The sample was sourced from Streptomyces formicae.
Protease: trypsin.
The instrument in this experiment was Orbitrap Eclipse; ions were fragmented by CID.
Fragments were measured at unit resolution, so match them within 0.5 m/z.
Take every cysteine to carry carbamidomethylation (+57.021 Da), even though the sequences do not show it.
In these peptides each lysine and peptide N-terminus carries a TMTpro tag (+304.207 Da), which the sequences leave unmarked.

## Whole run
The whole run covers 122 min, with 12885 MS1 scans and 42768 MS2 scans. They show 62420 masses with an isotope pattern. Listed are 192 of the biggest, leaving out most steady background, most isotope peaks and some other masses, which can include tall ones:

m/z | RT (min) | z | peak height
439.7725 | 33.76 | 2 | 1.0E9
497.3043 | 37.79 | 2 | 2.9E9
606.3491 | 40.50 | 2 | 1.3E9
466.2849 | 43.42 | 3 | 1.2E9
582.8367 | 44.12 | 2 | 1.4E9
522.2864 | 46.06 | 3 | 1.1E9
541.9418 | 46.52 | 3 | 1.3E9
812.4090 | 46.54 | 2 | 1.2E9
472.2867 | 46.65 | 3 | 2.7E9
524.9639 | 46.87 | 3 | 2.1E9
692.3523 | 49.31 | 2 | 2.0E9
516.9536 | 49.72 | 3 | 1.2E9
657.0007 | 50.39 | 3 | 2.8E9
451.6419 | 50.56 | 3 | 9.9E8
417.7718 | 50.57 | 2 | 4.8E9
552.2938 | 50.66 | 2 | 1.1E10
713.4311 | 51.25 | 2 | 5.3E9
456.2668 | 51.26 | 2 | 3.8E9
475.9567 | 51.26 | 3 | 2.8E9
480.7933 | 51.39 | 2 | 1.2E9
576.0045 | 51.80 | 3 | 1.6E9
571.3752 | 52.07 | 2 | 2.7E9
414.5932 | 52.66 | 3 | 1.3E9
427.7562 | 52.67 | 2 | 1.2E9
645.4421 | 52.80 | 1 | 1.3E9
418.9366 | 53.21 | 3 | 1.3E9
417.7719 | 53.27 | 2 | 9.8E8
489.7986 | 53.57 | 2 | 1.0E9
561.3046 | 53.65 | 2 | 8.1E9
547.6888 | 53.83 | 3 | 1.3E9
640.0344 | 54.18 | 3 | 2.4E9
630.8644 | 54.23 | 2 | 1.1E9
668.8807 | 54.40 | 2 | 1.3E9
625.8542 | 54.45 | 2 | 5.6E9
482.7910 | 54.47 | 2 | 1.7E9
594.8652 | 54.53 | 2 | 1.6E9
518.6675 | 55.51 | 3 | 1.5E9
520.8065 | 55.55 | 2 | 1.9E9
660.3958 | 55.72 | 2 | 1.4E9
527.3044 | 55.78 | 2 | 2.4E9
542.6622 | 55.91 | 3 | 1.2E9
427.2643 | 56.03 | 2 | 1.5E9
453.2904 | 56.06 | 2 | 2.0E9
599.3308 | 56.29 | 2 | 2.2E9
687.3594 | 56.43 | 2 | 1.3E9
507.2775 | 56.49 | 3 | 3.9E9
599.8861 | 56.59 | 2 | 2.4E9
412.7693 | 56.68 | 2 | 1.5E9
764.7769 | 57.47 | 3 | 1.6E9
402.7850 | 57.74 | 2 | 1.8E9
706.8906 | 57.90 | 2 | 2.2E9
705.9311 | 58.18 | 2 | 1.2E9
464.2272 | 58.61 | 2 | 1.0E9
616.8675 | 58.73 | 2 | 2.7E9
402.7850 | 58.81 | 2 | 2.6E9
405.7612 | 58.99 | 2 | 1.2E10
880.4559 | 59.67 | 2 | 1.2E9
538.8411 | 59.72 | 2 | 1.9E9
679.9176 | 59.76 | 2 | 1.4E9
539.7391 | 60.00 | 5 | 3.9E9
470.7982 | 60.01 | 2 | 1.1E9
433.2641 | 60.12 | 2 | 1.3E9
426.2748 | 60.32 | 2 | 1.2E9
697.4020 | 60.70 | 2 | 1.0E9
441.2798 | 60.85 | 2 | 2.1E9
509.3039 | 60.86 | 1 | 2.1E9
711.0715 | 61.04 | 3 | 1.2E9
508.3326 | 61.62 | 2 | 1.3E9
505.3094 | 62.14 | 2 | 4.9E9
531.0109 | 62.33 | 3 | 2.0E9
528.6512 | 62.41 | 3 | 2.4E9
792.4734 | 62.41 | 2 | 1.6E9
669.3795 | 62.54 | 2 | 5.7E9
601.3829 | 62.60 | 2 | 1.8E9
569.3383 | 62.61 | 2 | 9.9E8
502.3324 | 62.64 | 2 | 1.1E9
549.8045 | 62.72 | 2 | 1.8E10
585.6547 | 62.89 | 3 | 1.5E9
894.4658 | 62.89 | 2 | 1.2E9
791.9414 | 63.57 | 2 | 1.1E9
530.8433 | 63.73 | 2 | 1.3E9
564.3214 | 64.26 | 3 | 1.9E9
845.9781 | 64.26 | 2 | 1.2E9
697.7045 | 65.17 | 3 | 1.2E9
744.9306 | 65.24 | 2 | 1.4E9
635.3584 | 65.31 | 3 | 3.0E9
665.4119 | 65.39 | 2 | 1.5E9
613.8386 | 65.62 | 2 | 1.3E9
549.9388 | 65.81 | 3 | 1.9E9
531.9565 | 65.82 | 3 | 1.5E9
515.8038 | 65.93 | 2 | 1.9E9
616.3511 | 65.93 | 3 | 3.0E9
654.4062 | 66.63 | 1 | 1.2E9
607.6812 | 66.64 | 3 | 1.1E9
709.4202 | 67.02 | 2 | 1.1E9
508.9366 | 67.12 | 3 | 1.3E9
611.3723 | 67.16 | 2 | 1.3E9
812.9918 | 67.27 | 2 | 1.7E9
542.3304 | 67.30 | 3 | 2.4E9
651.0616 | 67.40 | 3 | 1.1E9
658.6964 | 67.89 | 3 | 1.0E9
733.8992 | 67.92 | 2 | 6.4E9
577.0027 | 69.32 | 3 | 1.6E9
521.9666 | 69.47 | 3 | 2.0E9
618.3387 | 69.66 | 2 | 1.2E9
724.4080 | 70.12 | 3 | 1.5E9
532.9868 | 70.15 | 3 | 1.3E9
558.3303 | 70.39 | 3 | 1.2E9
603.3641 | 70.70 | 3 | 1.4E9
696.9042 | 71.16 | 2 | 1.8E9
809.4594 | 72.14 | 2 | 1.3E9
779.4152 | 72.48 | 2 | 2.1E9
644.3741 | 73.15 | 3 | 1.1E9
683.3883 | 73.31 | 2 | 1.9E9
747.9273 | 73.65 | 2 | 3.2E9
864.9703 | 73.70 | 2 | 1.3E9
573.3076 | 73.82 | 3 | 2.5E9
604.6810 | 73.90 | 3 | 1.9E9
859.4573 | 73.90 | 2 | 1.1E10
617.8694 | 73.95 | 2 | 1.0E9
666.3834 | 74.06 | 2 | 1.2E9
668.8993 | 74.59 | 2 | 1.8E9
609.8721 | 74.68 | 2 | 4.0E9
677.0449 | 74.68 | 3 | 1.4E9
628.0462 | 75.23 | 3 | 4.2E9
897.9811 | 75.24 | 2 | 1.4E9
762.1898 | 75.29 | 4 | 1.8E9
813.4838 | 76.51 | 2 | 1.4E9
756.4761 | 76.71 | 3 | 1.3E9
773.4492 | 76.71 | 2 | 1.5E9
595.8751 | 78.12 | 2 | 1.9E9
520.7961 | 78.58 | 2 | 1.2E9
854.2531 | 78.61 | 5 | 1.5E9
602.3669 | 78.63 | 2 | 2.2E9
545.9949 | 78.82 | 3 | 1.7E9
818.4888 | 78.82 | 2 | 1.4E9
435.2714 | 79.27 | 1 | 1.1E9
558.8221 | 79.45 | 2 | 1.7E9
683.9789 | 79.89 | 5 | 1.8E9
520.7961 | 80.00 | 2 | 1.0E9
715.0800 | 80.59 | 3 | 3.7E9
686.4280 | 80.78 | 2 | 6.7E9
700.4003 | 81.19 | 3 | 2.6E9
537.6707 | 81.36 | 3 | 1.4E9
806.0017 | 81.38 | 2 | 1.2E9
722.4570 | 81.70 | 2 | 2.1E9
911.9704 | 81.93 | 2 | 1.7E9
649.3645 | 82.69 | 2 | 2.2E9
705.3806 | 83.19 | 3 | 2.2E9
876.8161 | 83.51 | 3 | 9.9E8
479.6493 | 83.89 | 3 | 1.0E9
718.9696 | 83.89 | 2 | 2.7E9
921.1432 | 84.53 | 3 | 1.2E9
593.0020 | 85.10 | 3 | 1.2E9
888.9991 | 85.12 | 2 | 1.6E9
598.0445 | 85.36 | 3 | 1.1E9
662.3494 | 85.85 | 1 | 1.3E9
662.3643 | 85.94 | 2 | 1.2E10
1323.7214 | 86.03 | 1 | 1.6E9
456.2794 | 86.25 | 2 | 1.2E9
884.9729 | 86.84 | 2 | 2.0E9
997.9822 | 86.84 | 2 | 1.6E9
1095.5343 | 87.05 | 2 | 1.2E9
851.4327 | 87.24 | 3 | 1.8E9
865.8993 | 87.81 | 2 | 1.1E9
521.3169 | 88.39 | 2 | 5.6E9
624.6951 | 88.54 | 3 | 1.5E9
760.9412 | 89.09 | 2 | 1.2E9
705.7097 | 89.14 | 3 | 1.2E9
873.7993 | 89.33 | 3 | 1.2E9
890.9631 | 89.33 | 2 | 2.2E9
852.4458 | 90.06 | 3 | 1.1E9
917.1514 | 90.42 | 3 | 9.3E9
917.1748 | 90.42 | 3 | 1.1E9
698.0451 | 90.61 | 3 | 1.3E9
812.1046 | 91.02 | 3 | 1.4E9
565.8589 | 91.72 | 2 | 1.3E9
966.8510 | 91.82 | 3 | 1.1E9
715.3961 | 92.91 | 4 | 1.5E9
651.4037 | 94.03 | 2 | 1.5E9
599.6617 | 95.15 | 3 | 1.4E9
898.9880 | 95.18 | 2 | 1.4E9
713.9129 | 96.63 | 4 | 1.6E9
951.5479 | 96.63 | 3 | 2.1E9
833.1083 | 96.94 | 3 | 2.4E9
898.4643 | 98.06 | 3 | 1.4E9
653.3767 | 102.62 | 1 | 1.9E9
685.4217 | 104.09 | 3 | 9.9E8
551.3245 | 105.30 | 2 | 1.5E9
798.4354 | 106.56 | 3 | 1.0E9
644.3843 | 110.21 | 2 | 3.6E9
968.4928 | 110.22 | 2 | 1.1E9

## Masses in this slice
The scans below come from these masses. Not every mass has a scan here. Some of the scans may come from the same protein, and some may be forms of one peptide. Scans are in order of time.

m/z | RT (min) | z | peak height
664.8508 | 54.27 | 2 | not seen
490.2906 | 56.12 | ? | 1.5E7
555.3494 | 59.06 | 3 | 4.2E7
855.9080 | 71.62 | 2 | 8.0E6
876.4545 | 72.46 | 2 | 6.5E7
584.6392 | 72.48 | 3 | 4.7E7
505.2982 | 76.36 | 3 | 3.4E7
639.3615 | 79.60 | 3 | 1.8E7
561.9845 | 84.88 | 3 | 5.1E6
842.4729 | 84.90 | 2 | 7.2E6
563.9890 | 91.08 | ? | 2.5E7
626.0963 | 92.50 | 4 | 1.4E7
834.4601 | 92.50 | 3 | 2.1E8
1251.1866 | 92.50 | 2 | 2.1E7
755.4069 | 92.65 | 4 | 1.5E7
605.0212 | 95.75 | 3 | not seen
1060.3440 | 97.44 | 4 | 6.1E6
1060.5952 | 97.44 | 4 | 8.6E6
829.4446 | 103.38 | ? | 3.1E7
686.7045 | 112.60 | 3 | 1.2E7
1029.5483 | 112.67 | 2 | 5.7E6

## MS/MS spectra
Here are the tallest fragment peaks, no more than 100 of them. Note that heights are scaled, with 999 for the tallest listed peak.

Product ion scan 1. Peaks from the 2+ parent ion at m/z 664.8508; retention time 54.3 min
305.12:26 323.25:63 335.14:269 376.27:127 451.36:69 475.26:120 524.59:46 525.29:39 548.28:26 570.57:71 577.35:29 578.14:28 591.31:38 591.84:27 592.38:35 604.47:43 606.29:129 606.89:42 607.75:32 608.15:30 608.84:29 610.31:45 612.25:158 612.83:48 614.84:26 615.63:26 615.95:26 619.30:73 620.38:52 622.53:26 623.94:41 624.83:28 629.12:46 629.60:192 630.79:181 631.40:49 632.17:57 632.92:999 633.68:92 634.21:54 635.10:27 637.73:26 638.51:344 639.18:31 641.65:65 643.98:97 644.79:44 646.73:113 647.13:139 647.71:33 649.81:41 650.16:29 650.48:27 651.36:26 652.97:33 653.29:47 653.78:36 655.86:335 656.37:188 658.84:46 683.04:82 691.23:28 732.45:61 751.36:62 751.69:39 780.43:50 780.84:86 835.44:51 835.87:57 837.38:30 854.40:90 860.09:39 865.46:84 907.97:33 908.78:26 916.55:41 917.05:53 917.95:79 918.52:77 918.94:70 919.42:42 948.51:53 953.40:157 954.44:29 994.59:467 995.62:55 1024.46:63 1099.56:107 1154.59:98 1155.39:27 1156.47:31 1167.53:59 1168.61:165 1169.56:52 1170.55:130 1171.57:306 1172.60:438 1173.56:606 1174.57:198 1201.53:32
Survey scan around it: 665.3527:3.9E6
Peak identities: y2 335.14 | y5 691.23 | y6 854.40 | y7 953.40 | b1 376.27 | b2 475.26 | b3 638.51 | b5 865.46 | b6 994.59 | b7 1154.59 | y6-NH3 837.38 | a3 610.31 | prec-H2O^2 655.86 | y7 M+1 954.44 | b6 M+1 995.62 | b7 M+1 1155.39
Proposed peptide: AVYLNECR (very high, 99%)
Source protein: DNA polymerase III subunit alpha (KY5_2042c, A0A291Q5I5)

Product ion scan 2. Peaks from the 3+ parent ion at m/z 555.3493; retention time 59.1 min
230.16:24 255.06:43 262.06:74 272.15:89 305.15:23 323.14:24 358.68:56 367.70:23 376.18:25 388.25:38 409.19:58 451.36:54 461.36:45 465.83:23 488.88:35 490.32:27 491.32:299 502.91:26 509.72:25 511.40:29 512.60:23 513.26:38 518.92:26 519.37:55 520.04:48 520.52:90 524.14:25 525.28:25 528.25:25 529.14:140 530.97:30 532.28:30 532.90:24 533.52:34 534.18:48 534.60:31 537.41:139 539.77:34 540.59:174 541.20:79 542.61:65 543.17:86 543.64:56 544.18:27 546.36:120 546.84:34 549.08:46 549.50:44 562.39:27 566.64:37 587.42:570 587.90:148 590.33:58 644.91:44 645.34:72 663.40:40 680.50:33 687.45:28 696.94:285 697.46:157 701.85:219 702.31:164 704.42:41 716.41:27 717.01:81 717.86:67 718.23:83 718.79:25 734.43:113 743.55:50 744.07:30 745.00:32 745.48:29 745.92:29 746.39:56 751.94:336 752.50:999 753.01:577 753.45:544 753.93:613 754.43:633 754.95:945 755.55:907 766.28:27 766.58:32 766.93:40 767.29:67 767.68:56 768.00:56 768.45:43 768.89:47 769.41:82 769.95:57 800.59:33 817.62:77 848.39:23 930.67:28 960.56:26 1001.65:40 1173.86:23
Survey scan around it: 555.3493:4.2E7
Peak identities: y2 272.15 | y3 704.42 | y4 817.62 | y5 930.67 | y6 1001.65 | y8 1173.86 | y8^2 587.42 | b1 376.18 | b2 491.32 | b3 562.39 | b4 663.40 | b5 734.43 | b7 960.56 | b8^2 696.94 | y7-H2O^2 543.17
Proposed peptide: ADATAIIKPR (very high, 99%)
Source protein: Secreted protein (KY5_5144, A0A291QEX8)

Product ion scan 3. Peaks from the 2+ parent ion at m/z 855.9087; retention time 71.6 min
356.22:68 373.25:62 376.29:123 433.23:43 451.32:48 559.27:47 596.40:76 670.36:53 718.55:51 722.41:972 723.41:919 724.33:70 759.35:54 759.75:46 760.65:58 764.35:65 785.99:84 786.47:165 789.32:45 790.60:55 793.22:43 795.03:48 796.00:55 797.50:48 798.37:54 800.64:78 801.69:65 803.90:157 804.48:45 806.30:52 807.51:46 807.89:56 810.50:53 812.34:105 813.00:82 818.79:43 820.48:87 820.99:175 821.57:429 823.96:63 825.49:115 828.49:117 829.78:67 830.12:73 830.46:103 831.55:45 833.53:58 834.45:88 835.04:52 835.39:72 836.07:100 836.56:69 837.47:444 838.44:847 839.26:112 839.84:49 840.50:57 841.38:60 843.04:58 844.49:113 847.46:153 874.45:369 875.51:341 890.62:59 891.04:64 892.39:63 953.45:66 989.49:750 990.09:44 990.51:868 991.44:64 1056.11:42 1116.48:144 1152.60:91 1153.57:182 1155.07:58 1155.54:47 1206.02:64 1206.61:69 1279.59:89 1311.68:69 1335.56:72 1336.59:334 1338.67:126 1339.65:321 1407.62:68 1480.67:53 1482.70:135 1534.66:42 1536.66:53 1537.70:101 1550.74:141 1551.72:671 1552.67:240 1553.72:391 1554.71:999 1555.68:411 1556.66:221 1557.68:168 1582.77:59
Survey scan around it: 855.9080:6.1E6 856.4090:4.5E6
Peak identities: y3 373.25 | y4 559.27 | y5 722.41 | y6 837.47 | y10 1335.56 | b1 376.29 | b2 433.23 | b3 596.40 | b4 759.35 | b5 874.45 | b6 989.49 | b7 1152.60 | b8 1338.67 | b10 1536.66 | y3-NH3 356.22 | y6-NH3 820.48
Proposed peptide: AGYYDDYWPTR (very high, 98%)
Source protein: Putative secreted tripeptidylaminopeptidase (KY5_6208c, A0A291QI84)

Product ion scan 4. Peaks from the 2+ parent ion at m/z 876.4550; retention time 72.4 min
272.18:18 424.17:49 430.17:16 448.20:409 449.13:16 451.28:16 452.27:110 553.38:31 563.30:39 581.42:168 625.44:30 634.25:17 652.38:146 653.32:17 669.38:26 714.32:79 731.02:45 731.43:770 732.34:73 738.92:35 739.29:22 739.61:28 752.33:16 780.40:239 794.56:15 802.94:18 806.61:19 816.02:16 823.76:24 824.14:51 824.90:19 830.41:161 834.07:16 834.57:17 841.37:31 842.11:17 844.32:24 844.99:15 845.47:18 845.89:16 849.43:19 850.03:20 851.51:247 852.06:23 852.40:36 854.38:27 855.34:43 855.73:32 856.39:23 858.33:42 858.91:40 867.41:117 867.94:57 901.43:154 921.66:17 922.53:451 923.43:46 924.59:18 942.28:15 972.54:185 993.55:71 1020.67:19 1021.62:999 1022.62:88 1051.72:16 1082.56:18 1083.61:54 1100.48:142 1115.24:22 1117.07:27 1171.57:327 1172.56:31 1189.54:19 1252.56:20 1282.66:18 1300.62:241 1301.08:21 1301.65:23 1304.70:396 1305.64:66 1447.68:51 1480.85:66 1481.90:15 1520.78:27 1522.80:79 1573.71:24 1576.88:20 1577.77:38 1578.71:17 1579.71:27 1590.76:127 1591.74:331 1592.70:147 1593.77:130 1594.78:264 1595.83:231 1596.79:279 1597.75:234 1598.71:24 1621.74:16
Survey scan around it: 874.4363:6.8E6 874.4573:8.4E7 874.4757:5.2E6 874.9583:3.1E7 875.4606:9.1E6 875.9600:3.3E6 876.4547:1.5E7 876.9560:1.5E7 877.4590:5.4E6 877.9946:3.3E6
Peak identities: y3 448.20 | y6 731.43 | y7 830.41 | y8 901.43 | y9 972.54 | y10 1100.48 | y11 1171.57 | y12 1300.62 | b1 452.27 | b2 581.42 | b3 652.38 | b4 780.40 | b5 851.51 | b6 922.53 | b7 1021.62 | b10 1304.70 | b12 1577.77 | y6-NH3 714.32 | y10-NH3 1083.61 | a2 553.38 | a7 993.55 | prec-H2O^2 867.41 | y3 M+1 449.13 | b3 M+1 653.32 | y6 M+1 732.34 | b6 M+1 923.43 | b7 M+1 1022.62 | b10 M+1 1305.64 | b12 M+1 1578.71
Proposed peptide: FEAQAAVPADWSR (very high, 99%)
Source protein: Maleylpyruvate isomerase, mycothiol-dependent (KY5_1889, A0A291Q5Z9)

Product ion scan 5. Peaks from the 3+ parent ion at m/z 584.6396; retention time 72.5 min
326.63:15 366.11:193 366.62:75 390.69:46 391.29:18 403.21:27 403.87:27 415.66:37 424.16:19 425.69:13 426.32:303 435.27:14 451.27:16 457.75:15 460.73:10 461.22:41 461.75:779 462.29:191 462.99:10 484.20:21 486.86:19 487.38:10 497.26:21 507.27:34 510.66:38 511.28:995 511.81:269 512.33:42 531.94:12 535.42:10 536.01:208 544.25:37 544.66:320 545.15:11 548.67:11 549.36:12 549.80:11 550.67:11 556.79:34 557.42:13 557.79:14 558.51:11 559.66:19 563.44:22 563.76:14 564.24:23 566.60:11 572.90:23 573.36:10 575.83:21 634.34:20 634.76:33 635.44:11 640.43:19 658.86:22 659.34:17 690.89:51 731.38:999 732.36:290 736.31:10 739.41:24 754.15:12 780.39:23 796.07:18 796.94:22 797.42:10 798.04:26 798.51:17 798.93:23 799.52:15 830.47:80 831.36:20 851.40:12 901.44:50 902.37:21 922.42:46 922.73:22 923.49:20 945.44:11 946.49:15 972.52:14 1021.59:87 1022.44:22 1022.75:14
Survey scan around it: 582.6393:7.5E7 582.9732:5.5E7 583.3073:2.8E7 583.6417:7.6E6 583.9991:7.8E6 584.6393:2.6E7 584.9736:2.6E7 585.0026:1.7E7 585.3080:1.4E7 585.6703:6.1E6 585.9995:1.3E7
The same neutral mass as scan 4, in a different charge state and at about the same time. Recurring here: scan 4's b6, b7, y6, y7 and y8.
Peak identities: y6 731.38 | y6^2 366.11 | y7 830.47 | y7^2 415.66 | y8 901.44 | b5^2 426.32 | b6 922.42 | b6^2 461.75 | b7 1021.59 | b7^2 511.28 | y6 M+1 732.36 | y7 M+1 831.36 | y8 M+1 902.37 | b7 M+1 1022.44
Proposed peptide: FEAQAAVPADWSR (very high, 99%)
Source protein: Maleylpyruvate isomerase, mycothiol-dependent (KY5_1889, A0A291Q5Z9)

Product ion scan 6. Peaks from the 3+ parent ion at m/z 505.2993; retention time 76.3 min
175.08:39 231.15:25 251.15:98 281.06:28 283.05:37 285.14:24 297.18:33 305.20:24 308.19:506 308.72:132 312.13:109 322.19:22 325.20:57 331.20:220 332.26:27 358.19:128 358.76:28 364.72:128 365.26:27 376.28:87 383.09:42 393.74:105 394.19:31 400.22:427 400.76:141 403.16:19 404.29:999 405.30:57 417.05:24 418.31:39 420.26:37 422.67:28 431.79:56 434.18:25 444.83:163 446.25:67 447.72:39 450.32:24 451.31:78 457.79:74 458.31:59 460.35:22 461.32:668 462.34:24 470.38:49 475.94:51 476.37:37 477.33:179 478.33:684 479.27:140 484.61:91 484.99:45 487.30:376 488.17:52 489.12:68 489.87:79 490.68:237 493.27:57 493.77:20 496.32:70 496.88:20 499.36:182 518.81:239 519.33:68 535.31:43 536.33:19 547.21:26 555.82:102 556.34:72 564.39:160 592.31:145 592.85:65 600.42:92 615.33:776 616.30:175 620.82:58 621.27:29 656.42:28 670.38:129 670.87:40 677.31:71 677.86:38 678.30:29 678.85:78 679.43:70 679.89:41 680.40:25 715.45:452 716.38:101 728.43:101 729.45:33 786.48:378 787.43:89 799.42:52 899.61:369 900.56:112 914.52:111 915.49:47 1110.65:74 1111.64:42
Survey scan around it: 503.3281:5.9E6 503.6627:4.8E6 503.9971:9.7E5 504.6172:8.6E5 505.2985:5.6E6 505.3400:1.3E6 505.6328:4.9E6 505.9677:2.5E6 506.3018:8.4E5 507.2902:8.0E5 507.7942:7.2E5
Peak identities: y1 175.08 | y3 331.20 | y4 478.33 | y5 615.33 | y5^2 308.19 | y6 728.43 | y6^2 364.72 | y7 799.42 | y7^2 400.22 | y8 914.52 | y8^2 457.79 | y10 1110.65 | y10^2 555.82 | b1 404.29 | b2^2 251.15 | b3 600.42 | b4 715.45 | b4^2 358.19 | b5 786.48 | b5^2 393.74 | b6 899.61 | b6^2 450.32 | b7^2 518.81 | b8^2 592.31 | b9^2 620.82 | b10^2 670.38 | a1 376.28 | prec-H2O^3 499.36 | b1 M+1 405.30 | y4 M+1 479.27 | y5 M+1 616.30 | b4 M+1 716.38 | y6 M+1 729.45 | b5 M+1 787.43 | b6 M+1 900.56 | y8 M+1 915.49 | y10 M+1 1111.64
Proposed peptide: VPVDALHFGVR (very high, 99%)
Source protein: Peptidase (KY5_6824, A0A291QJU0)

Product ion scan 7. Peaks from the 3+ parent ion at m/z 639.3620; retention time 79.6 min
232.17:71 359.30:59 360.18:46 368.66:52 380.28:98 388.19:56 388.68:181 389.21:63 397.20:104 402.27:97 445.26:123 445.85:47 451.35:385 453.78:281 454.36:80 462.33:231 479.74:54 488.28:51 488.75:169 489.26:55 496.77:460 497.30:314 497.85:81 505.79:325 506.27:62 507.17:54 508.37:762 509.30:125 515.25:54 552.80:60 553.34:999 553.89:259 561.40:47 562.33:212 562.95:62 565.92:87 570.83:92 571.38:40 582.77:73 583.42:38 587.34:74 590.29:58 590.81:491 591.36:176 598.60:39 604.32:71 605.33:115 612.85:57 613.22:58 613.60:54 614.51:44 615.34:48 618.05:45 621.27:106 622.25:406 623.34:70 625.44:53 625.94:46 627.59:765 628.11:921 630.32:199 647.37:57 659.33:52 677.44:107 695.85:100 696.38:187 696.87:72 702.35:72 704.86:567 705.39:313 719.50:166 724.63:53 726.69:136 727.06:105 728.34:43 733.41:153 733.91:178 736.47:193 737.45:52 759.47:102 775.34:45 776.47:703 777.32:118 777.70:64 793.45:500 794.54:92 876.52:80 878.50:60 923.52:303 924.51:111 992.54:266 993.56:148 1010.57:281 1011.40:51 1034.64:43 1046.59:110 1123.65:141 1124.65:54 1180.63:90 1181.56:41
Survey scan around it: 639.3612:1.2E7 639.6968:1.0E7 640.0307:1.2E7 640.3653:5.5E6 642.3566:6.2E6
Peak identities: y1 451.35 | y2 508.37 | y3 622.25 | y4 736.47 | y5 793.45 | y5^2 397.20 | y7^2 497.30 | y8^2 570.83 | y11^2 728.34 | b4 677.44 | b5 776.47 | b6 923.52 | b6^2 462.33 | b7 1010.57 | b7^2 505.79 | b8 1123.65 | b9 1180.63 | b9^2 590.81 | b11^2 704.86 | b12^2 733.41 | y3-NH3 605.33 | b7-H2O 992.54 | b8-H2O^2 553.34 | b11-H2O^2 695.85 | b3 or b8^2 562.33 | y11-H2O^2 or y4-NH3 719.50 | y2 M+1 509.30 | y3 M+1 623.34 | y4 M+1 737.45 | b5 M+1 777.32 | y5 M+1 794.54 | b6 M+1 924.51 | b7 M+1 1011.40 | b8 M+1 1124.65 | b9 M+1 1181.56
Proposed peptide: GVTDVFSLGNNGK (very high, 99%)
Source protein: Pyrrolo-quinoline quinone repeat domain-containing protein (KY5_3345c, A0A291QA52)

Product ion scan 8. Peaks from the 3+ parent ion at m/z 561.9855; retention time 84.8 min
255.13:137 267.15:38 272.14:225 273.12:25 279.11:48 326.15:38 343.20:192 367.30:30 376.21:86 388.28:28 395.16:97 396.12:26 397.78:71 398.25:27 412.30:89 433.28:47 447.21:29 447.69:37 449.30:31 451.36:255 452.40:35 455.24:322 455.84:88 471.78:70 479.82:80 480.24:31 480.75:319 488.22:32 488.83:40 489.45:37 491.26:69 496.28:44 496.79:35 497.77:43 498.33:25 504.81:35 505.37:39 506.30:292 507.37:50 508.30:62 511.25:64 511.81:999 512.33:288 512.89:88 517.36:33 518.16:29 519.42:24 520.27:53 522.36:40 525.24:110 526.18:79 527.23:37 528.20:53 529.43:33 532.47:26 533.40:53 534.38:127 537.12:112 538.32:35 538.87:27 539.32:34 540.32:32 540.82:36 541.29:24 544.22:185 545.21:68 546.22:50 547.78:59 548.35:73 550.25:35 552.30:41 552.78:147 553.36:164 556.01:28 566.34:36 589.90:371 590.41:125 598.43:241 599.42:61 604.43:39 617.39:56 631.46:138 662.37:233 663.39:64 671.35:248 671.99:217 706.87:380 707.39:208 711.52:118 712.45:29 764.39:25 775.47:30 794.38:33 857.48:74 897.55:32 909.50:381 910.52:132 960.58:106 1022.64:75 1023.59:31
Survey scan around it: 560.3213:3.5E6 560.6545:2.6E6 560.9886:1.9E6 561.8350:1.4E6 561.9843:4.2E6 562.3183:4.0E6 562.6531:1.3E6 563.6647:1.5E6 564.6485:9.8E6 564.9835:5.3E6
Peak identities: y2 272.14 | y3 343.20 | y4 506.30 | y6 662.37 | y7 775.47 | y7^2 388.28 | y11^2 598.43 | b4 631.46 | b6 909.50 | b6^2 455.24 | b7 1022.64 | b7^2 511.81 | b9^2 589.90 | b10^2 671.35 | b11^2 706.87 | y2-NH3 255.13 | y4 M+1 507.37 | y6 M+1 663.39 | b6 M+1 910.52 | b7 M+1 1023.59
Proposed peptide: IAAAYDLVGYAPR (very high, 99%)
Source protein: Putative secreted tripeptidylaminopeptidase (KY5_6208c, A0A291QI84)

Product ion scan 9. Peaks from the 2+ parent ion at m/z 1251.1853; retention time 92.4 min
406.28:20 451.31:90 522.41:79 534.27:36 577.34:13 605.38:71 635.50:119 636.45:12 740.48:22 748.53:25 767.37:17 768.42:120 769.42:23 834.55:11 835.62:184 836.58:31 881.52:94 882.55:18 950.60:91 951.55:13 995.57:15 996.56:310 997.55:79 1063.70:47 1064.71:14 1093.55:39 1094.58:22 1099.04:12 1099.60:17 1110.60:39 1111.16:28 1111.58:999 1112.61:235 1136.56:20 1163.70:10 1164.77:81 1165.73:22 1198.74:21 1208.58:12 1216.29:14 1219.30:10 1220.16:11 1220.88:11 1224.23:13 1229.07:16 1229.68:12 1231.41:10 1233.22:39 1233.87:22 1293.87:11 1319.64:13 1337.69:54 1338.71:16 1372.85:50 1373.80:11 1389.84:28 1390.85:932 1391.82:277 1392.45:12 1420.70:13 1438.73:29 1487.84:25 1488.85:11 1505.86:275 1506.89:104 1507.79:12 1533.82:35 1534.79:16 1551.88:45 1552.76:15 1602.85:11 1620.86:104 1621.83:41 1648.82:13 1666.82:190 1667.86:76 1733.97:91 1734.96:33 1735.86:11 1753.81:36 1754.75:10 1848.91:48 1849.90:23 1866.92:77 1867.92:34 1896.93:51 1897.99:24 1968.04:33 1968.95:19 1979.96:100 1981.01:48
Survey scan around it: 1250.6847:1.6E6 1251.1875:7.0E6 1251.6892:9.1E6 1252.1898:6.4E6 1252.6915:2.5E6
Peak identities: y1 451.31 | y2 522.41 | y3 635.50 | y4 748.53 | y5 835.62 | y6 950.60 | y7 1063.70 | y8 1164.77 | y10 1390.85 | y11 1505.86 | y12 1620.86 | y13 1733.97 | y14 1896.93 | y15 1968.04 | b2 534.27 | b3 605.38 | b4 768.42 | b5 881.52 | b6 996.56 | b7 1111.58 | b8 1208.58 | b9 1337.69 | b10 1438.73 | b11 1551.88 | b12 1666.82 | b13 1753.81 | b14 1866.92 | b15 1979.96 | y10-H2O 1372.85 | y11-H2O 1487.84 | b7-H2O 1093.55 | b11-H2O 1533.82 | b14-H2O 1848.91 | a4 740.48 | y3 M+1 636.45 | b4 M+1 769.42 | y5 M+1 836.58 | b5 M+1 882.55 | y6 M+1 951.55 | b6 M+1 997.55 | y7 M+1 1064.71 | b7 M+1 1112.61 | y8 M+1 1165.73 | b9 M+1 1338.71 | y10 M+1 1391.82 | y11 M+1 1506.89 | b11 M+1 1552.76 | y12 M+1 1621.83 | b12 M+1 1667.86 | y13 M+1 1734.96 | b13 M+1 1754.75 | b14 M+1 1867.92 | y14 M+1 1897.99 | y15 M+1 1968.95 | b15 M+1 1981.01
Proposed peptide: TQAYLDDPETLDSILAK (very high, 99%)
Source protein: Tryptophan--tRNA ligase (trpS, A0A291QEG7)

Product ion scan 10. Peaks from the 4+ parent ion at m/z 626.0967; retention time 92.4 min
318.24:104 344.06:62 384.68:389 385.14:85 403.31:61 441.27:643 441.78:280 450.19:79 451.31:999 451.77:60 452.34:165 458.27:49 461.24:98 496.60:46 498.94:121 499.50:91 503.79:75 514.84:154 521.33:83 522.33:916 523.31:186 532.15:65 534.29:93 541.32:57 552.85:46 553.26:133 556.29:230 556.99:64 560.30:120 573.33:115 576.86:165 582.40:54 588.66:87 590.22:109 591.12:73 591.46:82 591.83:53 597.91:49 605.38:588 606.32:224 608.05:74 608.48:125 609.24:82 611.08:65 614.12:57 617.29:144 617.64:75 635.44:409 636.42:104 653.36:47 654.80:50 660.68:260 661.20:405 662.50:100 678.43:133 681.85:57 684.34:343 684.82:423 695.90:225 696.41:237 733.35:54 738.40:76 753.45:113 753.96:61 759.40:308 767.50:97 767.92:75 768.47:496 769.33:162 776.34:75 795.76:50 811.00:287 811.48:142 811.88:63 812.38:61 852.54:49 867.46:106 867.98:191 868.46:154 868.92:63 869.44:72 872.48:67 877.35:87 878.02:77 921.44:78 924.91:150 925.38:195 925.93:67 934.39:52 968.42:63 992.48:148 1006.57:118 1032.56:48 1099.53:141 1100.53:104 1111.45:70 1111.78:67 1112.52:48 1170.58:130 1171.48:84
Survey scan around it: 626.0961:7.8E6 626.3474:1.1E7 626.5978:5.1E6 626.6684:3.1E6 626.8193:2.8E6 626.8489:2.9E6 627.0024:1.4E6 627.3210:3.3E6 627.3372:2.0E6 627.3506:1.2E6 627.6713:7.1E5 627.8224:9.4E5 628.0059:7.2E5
The same neutral mass as scan 9, in a different charge state and at about the same time. Recurring here: scan 9's b2, b3, b4, y1, y2 and y3.
Peak identities: y1 451.31 | y2 522.33 | y3 635.44 | y3^2 318.24 | y10^2 695.90 | y11^2 753.45 | y12^2 811.00 | y13^2 867.46 | b2 534.29 | b3 605.38 | b4 768.47 | b4^2 384.68 | b5^2 441.27 | b13^2 877.35 | b11-H2O^2 767.50 | b13-H2O^2 868.46 | b14-H2O^2 924.91 | y2 M+1 523.31 | b3 M+1 606.32 | y3 M+1 636.42 | b4 M+1 769.33
Proposed peptide: TQAYLDDPETLDSILAK (very high, 99%)
Source protein: Tryptophan--tRNA ligase (trpS, A0A291QEG7)

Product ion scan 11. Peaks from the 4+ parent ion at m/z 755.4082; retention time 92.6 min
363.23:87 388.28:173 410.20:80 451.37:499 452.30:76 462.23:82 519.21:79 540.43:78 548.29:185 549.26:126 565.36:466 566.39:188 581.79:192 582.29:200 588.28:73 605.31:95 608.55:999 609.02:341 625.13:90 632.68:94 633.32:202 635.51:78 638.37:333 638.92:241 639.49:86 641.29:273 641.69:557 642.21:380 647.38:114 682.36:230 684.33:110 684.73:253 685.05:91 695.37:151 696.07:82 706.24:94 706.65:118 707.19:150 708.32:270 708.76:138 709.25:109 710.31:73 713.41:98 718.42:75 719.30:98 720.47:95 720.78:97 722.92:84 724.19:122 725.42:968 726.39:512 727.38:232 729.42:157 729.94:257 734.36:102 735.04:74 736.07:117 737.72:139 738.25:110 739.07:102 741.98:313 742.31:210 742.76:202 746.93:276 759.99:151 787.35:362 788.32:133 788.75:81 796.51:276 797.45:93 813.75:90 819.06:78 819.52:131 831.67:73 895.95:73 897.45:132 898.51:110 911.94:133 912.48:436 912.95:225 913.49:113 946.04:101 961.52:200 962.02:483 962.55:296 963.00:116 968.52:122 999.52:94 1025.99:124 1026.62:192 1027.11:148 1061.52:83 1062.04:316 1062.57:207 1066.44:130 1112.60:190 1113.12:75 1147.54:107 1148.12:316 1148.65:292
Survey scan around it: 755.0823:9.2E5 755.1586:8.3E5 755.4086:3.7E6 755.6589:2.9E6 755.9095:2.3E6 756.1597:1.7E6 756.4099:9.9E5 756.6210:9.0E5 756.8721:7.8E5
Peak identities: y1 451.37 | y2 565.36 | y3 725.42 | y4 796.51 | y5 897.45 | y6 968.52 | b4 787.35 | b6 999.52 | b9^2 696.07 | b10^2 912.48 | b11^2 962.02 | b12^2 1025.99 | b13^2 1062.04 | b15^2 1147.54 | y2 M+1 566.39 | y3 M+1 726.39 | b4 M+1 788.32 | y4 M+1 797.45
Proposed peptide: FTSFPDYLDKVEATACNK (very high, 99%)
Source protein: DNA polymerase III subunit alpha (KY5_2042c, A0A291Q5I5)

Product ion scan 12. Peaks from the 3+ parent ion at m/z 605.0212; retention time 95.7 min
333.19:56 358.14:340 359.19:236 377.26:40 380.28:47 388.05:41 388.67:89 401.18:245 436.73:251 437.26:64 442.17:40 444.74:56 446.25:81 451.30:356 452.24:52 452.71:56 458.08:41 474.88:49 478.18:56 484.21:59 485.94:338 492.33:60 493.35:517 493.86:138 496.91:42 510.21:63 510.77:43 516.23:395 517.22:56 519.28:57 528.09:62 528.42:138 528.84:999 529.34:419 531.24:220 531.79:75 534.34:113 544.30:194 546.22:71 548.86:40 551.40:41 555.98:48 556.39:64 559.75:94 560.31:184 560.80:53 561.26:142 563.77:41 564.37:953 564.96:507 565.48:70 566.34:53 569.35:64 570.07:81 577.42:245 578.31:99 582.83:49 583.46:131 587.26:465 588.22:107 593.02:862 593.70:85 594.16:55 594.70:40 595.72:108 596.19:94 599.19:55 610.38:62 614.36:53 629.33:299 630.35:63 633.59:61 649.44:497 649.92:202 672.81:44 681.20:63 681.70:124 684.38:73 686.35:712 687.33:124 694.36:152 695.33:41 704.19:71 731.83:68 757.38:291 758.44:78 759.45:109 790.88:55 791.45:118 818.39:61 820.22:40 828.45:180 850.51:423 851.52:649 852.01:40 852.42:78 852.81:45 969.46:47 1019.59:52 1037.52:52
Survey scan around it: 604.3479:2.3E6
Peak identities: y3 401.18 | y4 516.23 | y5 629.33 | y6 686.35 | y7 757.38 | y8 828.45 | b3 560.31 | b5 759.45 | b7^2 493.35 | b8^2 528.84 | b9^2 564.37 | b10^2 593.02 | b11^2 649.44 | y4 M+1 517.22 | y5 M+1 630.35 | y6 M+1 687.33 | y7 M+1 758.44
Proposed peptide: LAAAQLLAAGLDPER (high, 90%)
Source protein: Tryptophan--tRNA ligase (trpS, A0A291QEG7)

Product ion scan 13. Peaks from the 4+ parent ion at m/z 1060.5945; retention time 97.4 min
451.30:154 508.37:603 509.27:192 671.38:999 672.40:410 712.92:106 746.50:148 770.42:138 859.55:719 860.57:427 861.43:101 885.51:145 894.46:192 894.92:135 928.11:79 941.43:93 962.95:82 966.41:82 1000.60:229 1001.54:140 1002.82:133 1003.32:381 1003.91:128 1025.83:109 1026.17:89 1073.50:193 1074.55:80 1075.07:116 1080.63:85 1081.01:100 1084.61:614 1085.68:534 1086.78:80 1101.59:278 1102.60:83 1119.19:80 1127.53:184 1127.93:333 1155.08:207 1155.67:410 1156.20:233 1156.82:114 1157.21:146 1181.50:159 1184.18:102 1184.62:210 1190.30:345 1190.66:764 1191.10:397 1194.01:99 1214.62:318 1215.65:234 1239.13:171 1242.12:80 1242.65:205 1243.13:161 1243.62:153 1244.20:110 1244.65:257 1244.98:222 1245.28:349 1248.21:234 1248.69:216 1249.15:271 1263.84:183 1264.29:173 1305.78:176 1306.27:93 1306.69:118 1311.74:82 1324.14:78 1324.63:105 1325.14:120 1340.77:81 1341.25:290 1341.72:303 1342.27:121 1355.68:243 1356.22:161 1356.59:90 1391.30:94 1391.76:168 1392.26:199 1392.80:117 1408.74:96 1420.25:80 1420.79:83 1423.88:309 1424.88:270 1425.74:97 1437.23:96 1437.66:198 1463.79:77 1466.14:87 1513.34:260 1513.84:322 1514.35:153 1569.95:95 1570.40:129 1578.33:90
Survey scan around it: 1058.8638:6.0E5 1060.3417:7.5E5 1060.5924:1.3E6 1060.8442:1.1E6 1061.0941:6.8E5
Peak identities: y1 451.30 | y2 508.37 | y3 671.38 | y4 770.42 | y5 885.51 | y6 1000.60 | y7 1101.59 | y8 1214.62 | y20^2 1408.74 | y23^2 1578.33 | y25^3 1127.93 | b4 746.50 | b5 859.55 | b7 1084.61 | b10 1423.88 | b15^2 1155.67 | b16^2 1248.21 | b17^2 1305.78 | b18^2 1341.72 | b19^2 1392.26 | b20^2 1420.79 | b21^2 1463.79 | b22^2 1513.84 | y2 M+1 509.27 | y3 M+1 672.40 | b5 M+1 860.57 | y6 M+1 1001.54 | b7 M+1 1085.68 | y7 M+1 1102.60 | y8 M+1 1215.65 | b10 M+1 1424.88
Proposed peptide: IVTQLPQPEIPKDQIWN[+0.9840]ATGSVLTDDVYGK (low, 45%); or IVTQLPQ[+0.9840]PEIPKDQIWNATGSVLTDDVYGK (very low, 20%); or IVTQLPQPEIPKDQ[+0.9840]IWNATGSVLTDDVYGK (very low, 15%)
Source protein: Pyrrolo-quinoline quinone repeat domain-containing protein (KY5_3345c, A0A291QA52)

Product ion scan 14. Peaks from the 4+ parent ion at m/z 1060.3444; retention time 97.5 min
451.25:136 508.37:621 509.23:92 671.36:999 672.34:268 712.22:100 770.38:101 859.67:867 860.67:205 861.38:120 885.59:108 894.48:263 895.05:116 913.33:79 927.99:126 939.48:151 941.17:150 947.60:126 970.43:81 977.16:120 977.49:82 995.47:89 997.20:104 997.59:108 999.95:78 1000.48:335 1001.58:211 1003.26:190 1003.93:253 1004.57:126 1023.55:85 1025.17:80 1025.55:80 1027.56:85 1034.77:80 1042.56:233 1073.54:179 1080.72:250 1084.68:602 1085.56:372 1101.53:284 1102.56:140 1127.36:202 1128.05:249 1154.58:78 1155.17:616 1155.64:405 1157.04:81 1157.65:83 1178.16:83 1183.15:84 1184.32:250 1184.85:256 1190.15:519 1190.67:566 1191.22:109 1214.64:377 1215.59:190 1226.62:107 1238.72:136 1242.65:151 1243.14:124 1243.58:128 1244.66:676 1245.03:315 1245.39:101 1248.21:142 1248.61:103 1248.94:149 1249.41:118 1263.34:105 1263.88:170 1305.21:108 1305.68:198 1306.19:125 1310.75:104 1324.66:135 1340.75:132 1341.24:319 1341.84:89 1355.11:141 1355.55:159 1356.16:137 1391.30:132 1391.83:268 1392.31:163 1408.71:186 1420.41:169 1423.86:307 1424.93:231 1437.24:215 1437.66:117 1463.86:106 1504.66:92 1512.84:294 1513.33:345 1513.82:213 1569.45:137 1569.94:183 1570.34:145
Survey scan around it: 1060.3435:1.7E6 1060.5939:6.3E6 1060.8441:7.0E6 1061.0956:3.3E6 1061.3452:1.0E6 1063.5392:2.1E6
Peak identities: y1 451.25 | y2 508.37 | y3 671.36 | y4 770.38 | y5 885.59 | y6 1000.48 | y7 1101.53 | y8 1214.64 | y20^2 1408.71 | b5 859.67 | b7 1084.68 | b9 1310.75 | b10 1423.86 | b13^2 1034.77 | b15^2 1155.17 | b16^2 1248.21 | b17^2 1305.21 | b18^2 1341.24 | b19^2 1391.30 | b22^2 1513.33 | b12^2 or y21^3 977.16 | y2 M+1 509.23 | y3 M+1 672.34 | b5 M+1 860.67 | y6 M+1 1001.58 | b7 M+1 1085.56 | y7 M+1 1102.56 | y8 M+1 1215.59 | b10 M+1 1424.93
Proposed peptide: IVTQLPQPEIPKDQIWNATGSVLTDDVYGK (very high, 99%)
Source protein: Pyrrolo-quinoline quinone repeat domain-containing protein (KY5_3345c, A0A291QA52)

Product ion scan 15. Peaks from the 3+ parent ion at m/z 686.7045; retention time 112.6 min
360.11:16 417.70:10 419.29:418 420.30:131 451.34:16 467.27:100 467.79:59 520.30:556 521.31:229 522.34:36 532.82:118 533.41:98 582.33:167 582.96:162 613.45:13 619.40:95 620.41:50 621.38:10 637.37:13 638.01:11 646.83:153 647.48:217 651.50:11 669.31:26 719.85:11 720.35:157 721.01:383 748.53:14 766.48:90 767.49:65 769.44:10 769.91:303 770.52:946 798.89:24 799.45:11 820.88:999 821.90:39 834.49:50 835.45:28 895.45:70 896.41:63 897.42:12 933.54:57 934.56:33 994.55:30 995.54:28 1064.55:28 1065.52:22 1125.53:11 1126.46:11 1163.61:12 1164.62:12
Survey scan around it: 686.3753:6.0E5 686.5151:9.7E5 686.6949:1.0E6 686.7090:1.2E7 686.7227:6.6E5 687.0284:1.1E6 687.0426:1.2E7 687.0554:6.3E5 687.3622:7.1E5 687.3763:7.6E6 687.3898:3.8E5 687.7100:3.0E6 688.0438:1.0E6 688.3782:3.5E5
Peak identities: y3 419.29 | y4 520.30 | y5 619.40 | y6 766.48 | y7 895.45 | y8 994.55 | b5 834.49 | b6 933.54 | b6^2 467.27 | b7 1064.55 | b7^2 532.82 | b8 1163.61 | b8^2 582.33 | b9^2 646.83 | b10^2 720.35 | b12^2 820.88 | b11^2 or y13^2 769.91 | y3 M+1 420.30 | y5 M+1 620.41 | b5 M+1 835.45 | b6 M+1 934.56 | b7 M+1 1065.52
Proposed peptide: TDLAEVMVEFVTPFR (very high, 99%)
Source protein: Tryptophan--tRNA ligase (trpS, A0A291QEG7)

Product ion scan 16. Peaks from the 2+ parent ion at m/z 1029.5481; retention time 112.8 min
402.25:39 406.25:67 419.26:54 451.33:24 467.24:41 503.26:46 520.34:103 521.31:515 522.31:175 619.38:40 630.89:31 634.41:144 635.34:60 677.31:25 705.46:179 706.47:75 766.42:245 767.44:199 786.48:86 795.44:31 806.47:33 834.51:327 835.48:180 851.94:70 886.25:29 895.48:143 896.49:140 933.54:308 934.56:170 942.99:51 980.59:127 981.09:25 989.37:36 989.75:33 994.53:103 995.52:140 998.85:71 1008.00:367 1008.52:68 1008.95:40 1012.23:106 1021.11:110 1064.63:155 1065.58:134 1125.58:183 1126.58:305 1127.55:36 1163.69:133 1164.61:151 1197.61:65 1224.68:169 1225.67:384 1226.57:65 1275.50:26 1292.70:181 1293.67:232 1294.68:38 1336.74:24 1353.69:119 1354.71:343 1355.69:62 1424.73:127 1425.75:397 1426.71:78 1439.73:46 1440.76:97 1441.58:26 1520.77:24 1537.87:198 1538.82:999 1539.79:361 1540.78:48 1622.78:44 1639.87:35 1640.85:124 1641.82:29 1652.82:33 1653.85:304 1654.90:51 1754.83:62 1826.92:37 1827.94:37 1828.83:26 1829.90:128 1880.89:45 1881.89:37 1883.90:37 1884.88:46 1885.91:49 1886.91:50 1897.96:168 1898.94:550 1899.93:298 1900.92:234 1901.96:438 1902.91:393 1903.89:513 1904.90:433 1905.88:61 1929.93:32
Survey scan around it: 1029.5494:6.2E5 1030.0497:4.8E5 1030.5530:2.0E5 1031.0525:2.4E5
The same neutral mass as scan 15, in a different charge state and at about the same time. The peaks in common include that scan's b7, b8, y3, y4, y5, y6, y7 and y8.
Peak identities: y3 419.26 | y4 520.34 | y5 619.38 | y6 766.42 | y7 895.48 | y8 994.53 | y9 1125.58 | y10 1224.68 | y11 1353.69 | y12 1424.73 | y13 1537.87 | y14 1652.82 | b1 406.25 | b2 521.31 | b3 634.41 | b4 705.46 | b5 834.51 | b6 933.54 | b7 1064.63 | b8 1163.69 | b9 1292.70 | b10 1439.73 | b11 1538.82 | b12 1639.87 | b14 1883.90 | y3-NH3 402.25 | y11-NH3 1336.74 | a5 806.47 | b2 M+1 522.31 | b3 M+1 635.34 | b4 M+1 706.47 | b5 M+1 835.48 | b6 M+1 934.56 | b11 M+1 1539.79 | b14 M+1 1884.88
Proposed peptide: TDLAEVMVEFVTPFR (very high, 99%)
Source protein: Tryptophan--tRNA ligase (trpS, A0A291QEG7)

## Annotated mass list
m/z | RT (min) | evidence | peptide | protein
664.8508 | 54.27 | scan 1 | AVYLNECR | DNA polymerase III subunit alpha (A0A291Q5I5)
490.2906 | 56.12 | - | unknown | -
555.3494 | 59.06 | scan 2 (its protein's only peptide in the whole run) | ADATAIIKPR | Secreted protein (A0A291QEX8) (rests on one peptide)
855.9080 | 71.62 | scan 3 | AGYYDDYWPTR | Putative secreted tripeptidylaminopeptidase (A0A291QI84)
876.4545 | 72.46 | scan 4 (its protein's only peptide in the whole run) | FEAQAAVPADWSR | Maleylpyruvate isomerase, mycothiol-dependent (A0A291Q5Z9) (rests on one peptide)
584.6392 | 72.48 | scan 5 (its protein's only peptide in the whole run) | FEAQAAVPADWSR | Maleylpyruvate isomerase, mycothiol-dependent (A0A291Q5Z9) (rests on one peptide)
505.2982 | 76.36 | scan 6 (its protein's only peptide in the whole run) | VPVDALHFGVR | Peptidase (A0A291QJU0) (rests on one peptide)
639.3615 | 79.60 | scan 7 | GVTDVFSLGNNGK | Pyrrolo-quinoline quinone repeat domain-containing protein (A0A291QA52)
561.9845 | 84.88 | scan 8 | IAAAYDLVGYAPR | Putative secreted tripeptidylaminopeptidase (A0A291QI84)
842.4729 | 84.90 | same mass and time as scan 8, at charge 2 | IAAAYDLVGYAPR | Putative secreted tripeptidylaminopeptidase (A0A291QI84)
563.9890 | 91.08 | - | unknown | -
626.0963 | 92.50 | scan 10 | TQAYLDDPETLDSILAK | trpS
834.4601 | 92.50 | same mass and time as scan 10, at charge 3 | TQAYLDDPETLDSILAK | trpS
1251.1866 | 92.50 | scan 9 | TQAYLDDPETLDSILAK | trpS
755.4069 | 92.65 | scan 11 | FTSFPDYLDKVEATACNK | DNA polymerase III subunit alpha (A0A291Q5I5)
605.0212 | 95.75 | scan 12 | LAAAQLLAAGLDPER | trpS
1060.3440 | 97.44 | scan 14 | IVTQLPQPEIPKDQIWNATGSVLTDDVYGK | Pyrrolo-quinoline quinone repeat domain-containing protein (A0A291QA52)
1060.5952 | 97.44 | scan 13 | IVTQLPQPEIPKDQIWN[+0.9840]ATGSVLTDDVYGK (uncertain) | Pyrrolo-quinoline quinone repeat domain-containing protein (A0A291QA52)
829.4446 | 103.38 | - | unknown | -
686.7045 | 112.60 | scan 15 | TDLAEVMVEFVTPFR | trpS
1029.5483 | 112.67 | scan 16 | TDLAEVMVEFVTPFR | trpS

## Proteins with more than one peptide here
- Scans 1 and 11: 2 peptides of DNA polymerase III subunit alpha (KY5_2042c, A0A291Q5I5). These scans cover residues 819-826 and 880-897 of its 1180 residues.
- Scans 3 and 8: 2 peptides of Putative secreted tripeptidylaminopeptidase (KY5_6208c, A0A291QI84). These scans cover residues 135-147 and 334-344 of its 533 residues.
- Scans 7, 13 and 14: 2 peptides of Pyrrolo-quinoline quinone repeat domain-containing protein (KY5_3345c, A0A291QA52). These scans cover residues 229-258 and 452-464 of its 633 residues.
- Scans 9, 10, 12, 15 and 16: 3 peptides of Tryptophan--tRNA ligase (trpS, A0A291QEG7). These scans cover residues 65-79, 277-291 and 294-310 of its 337 residues.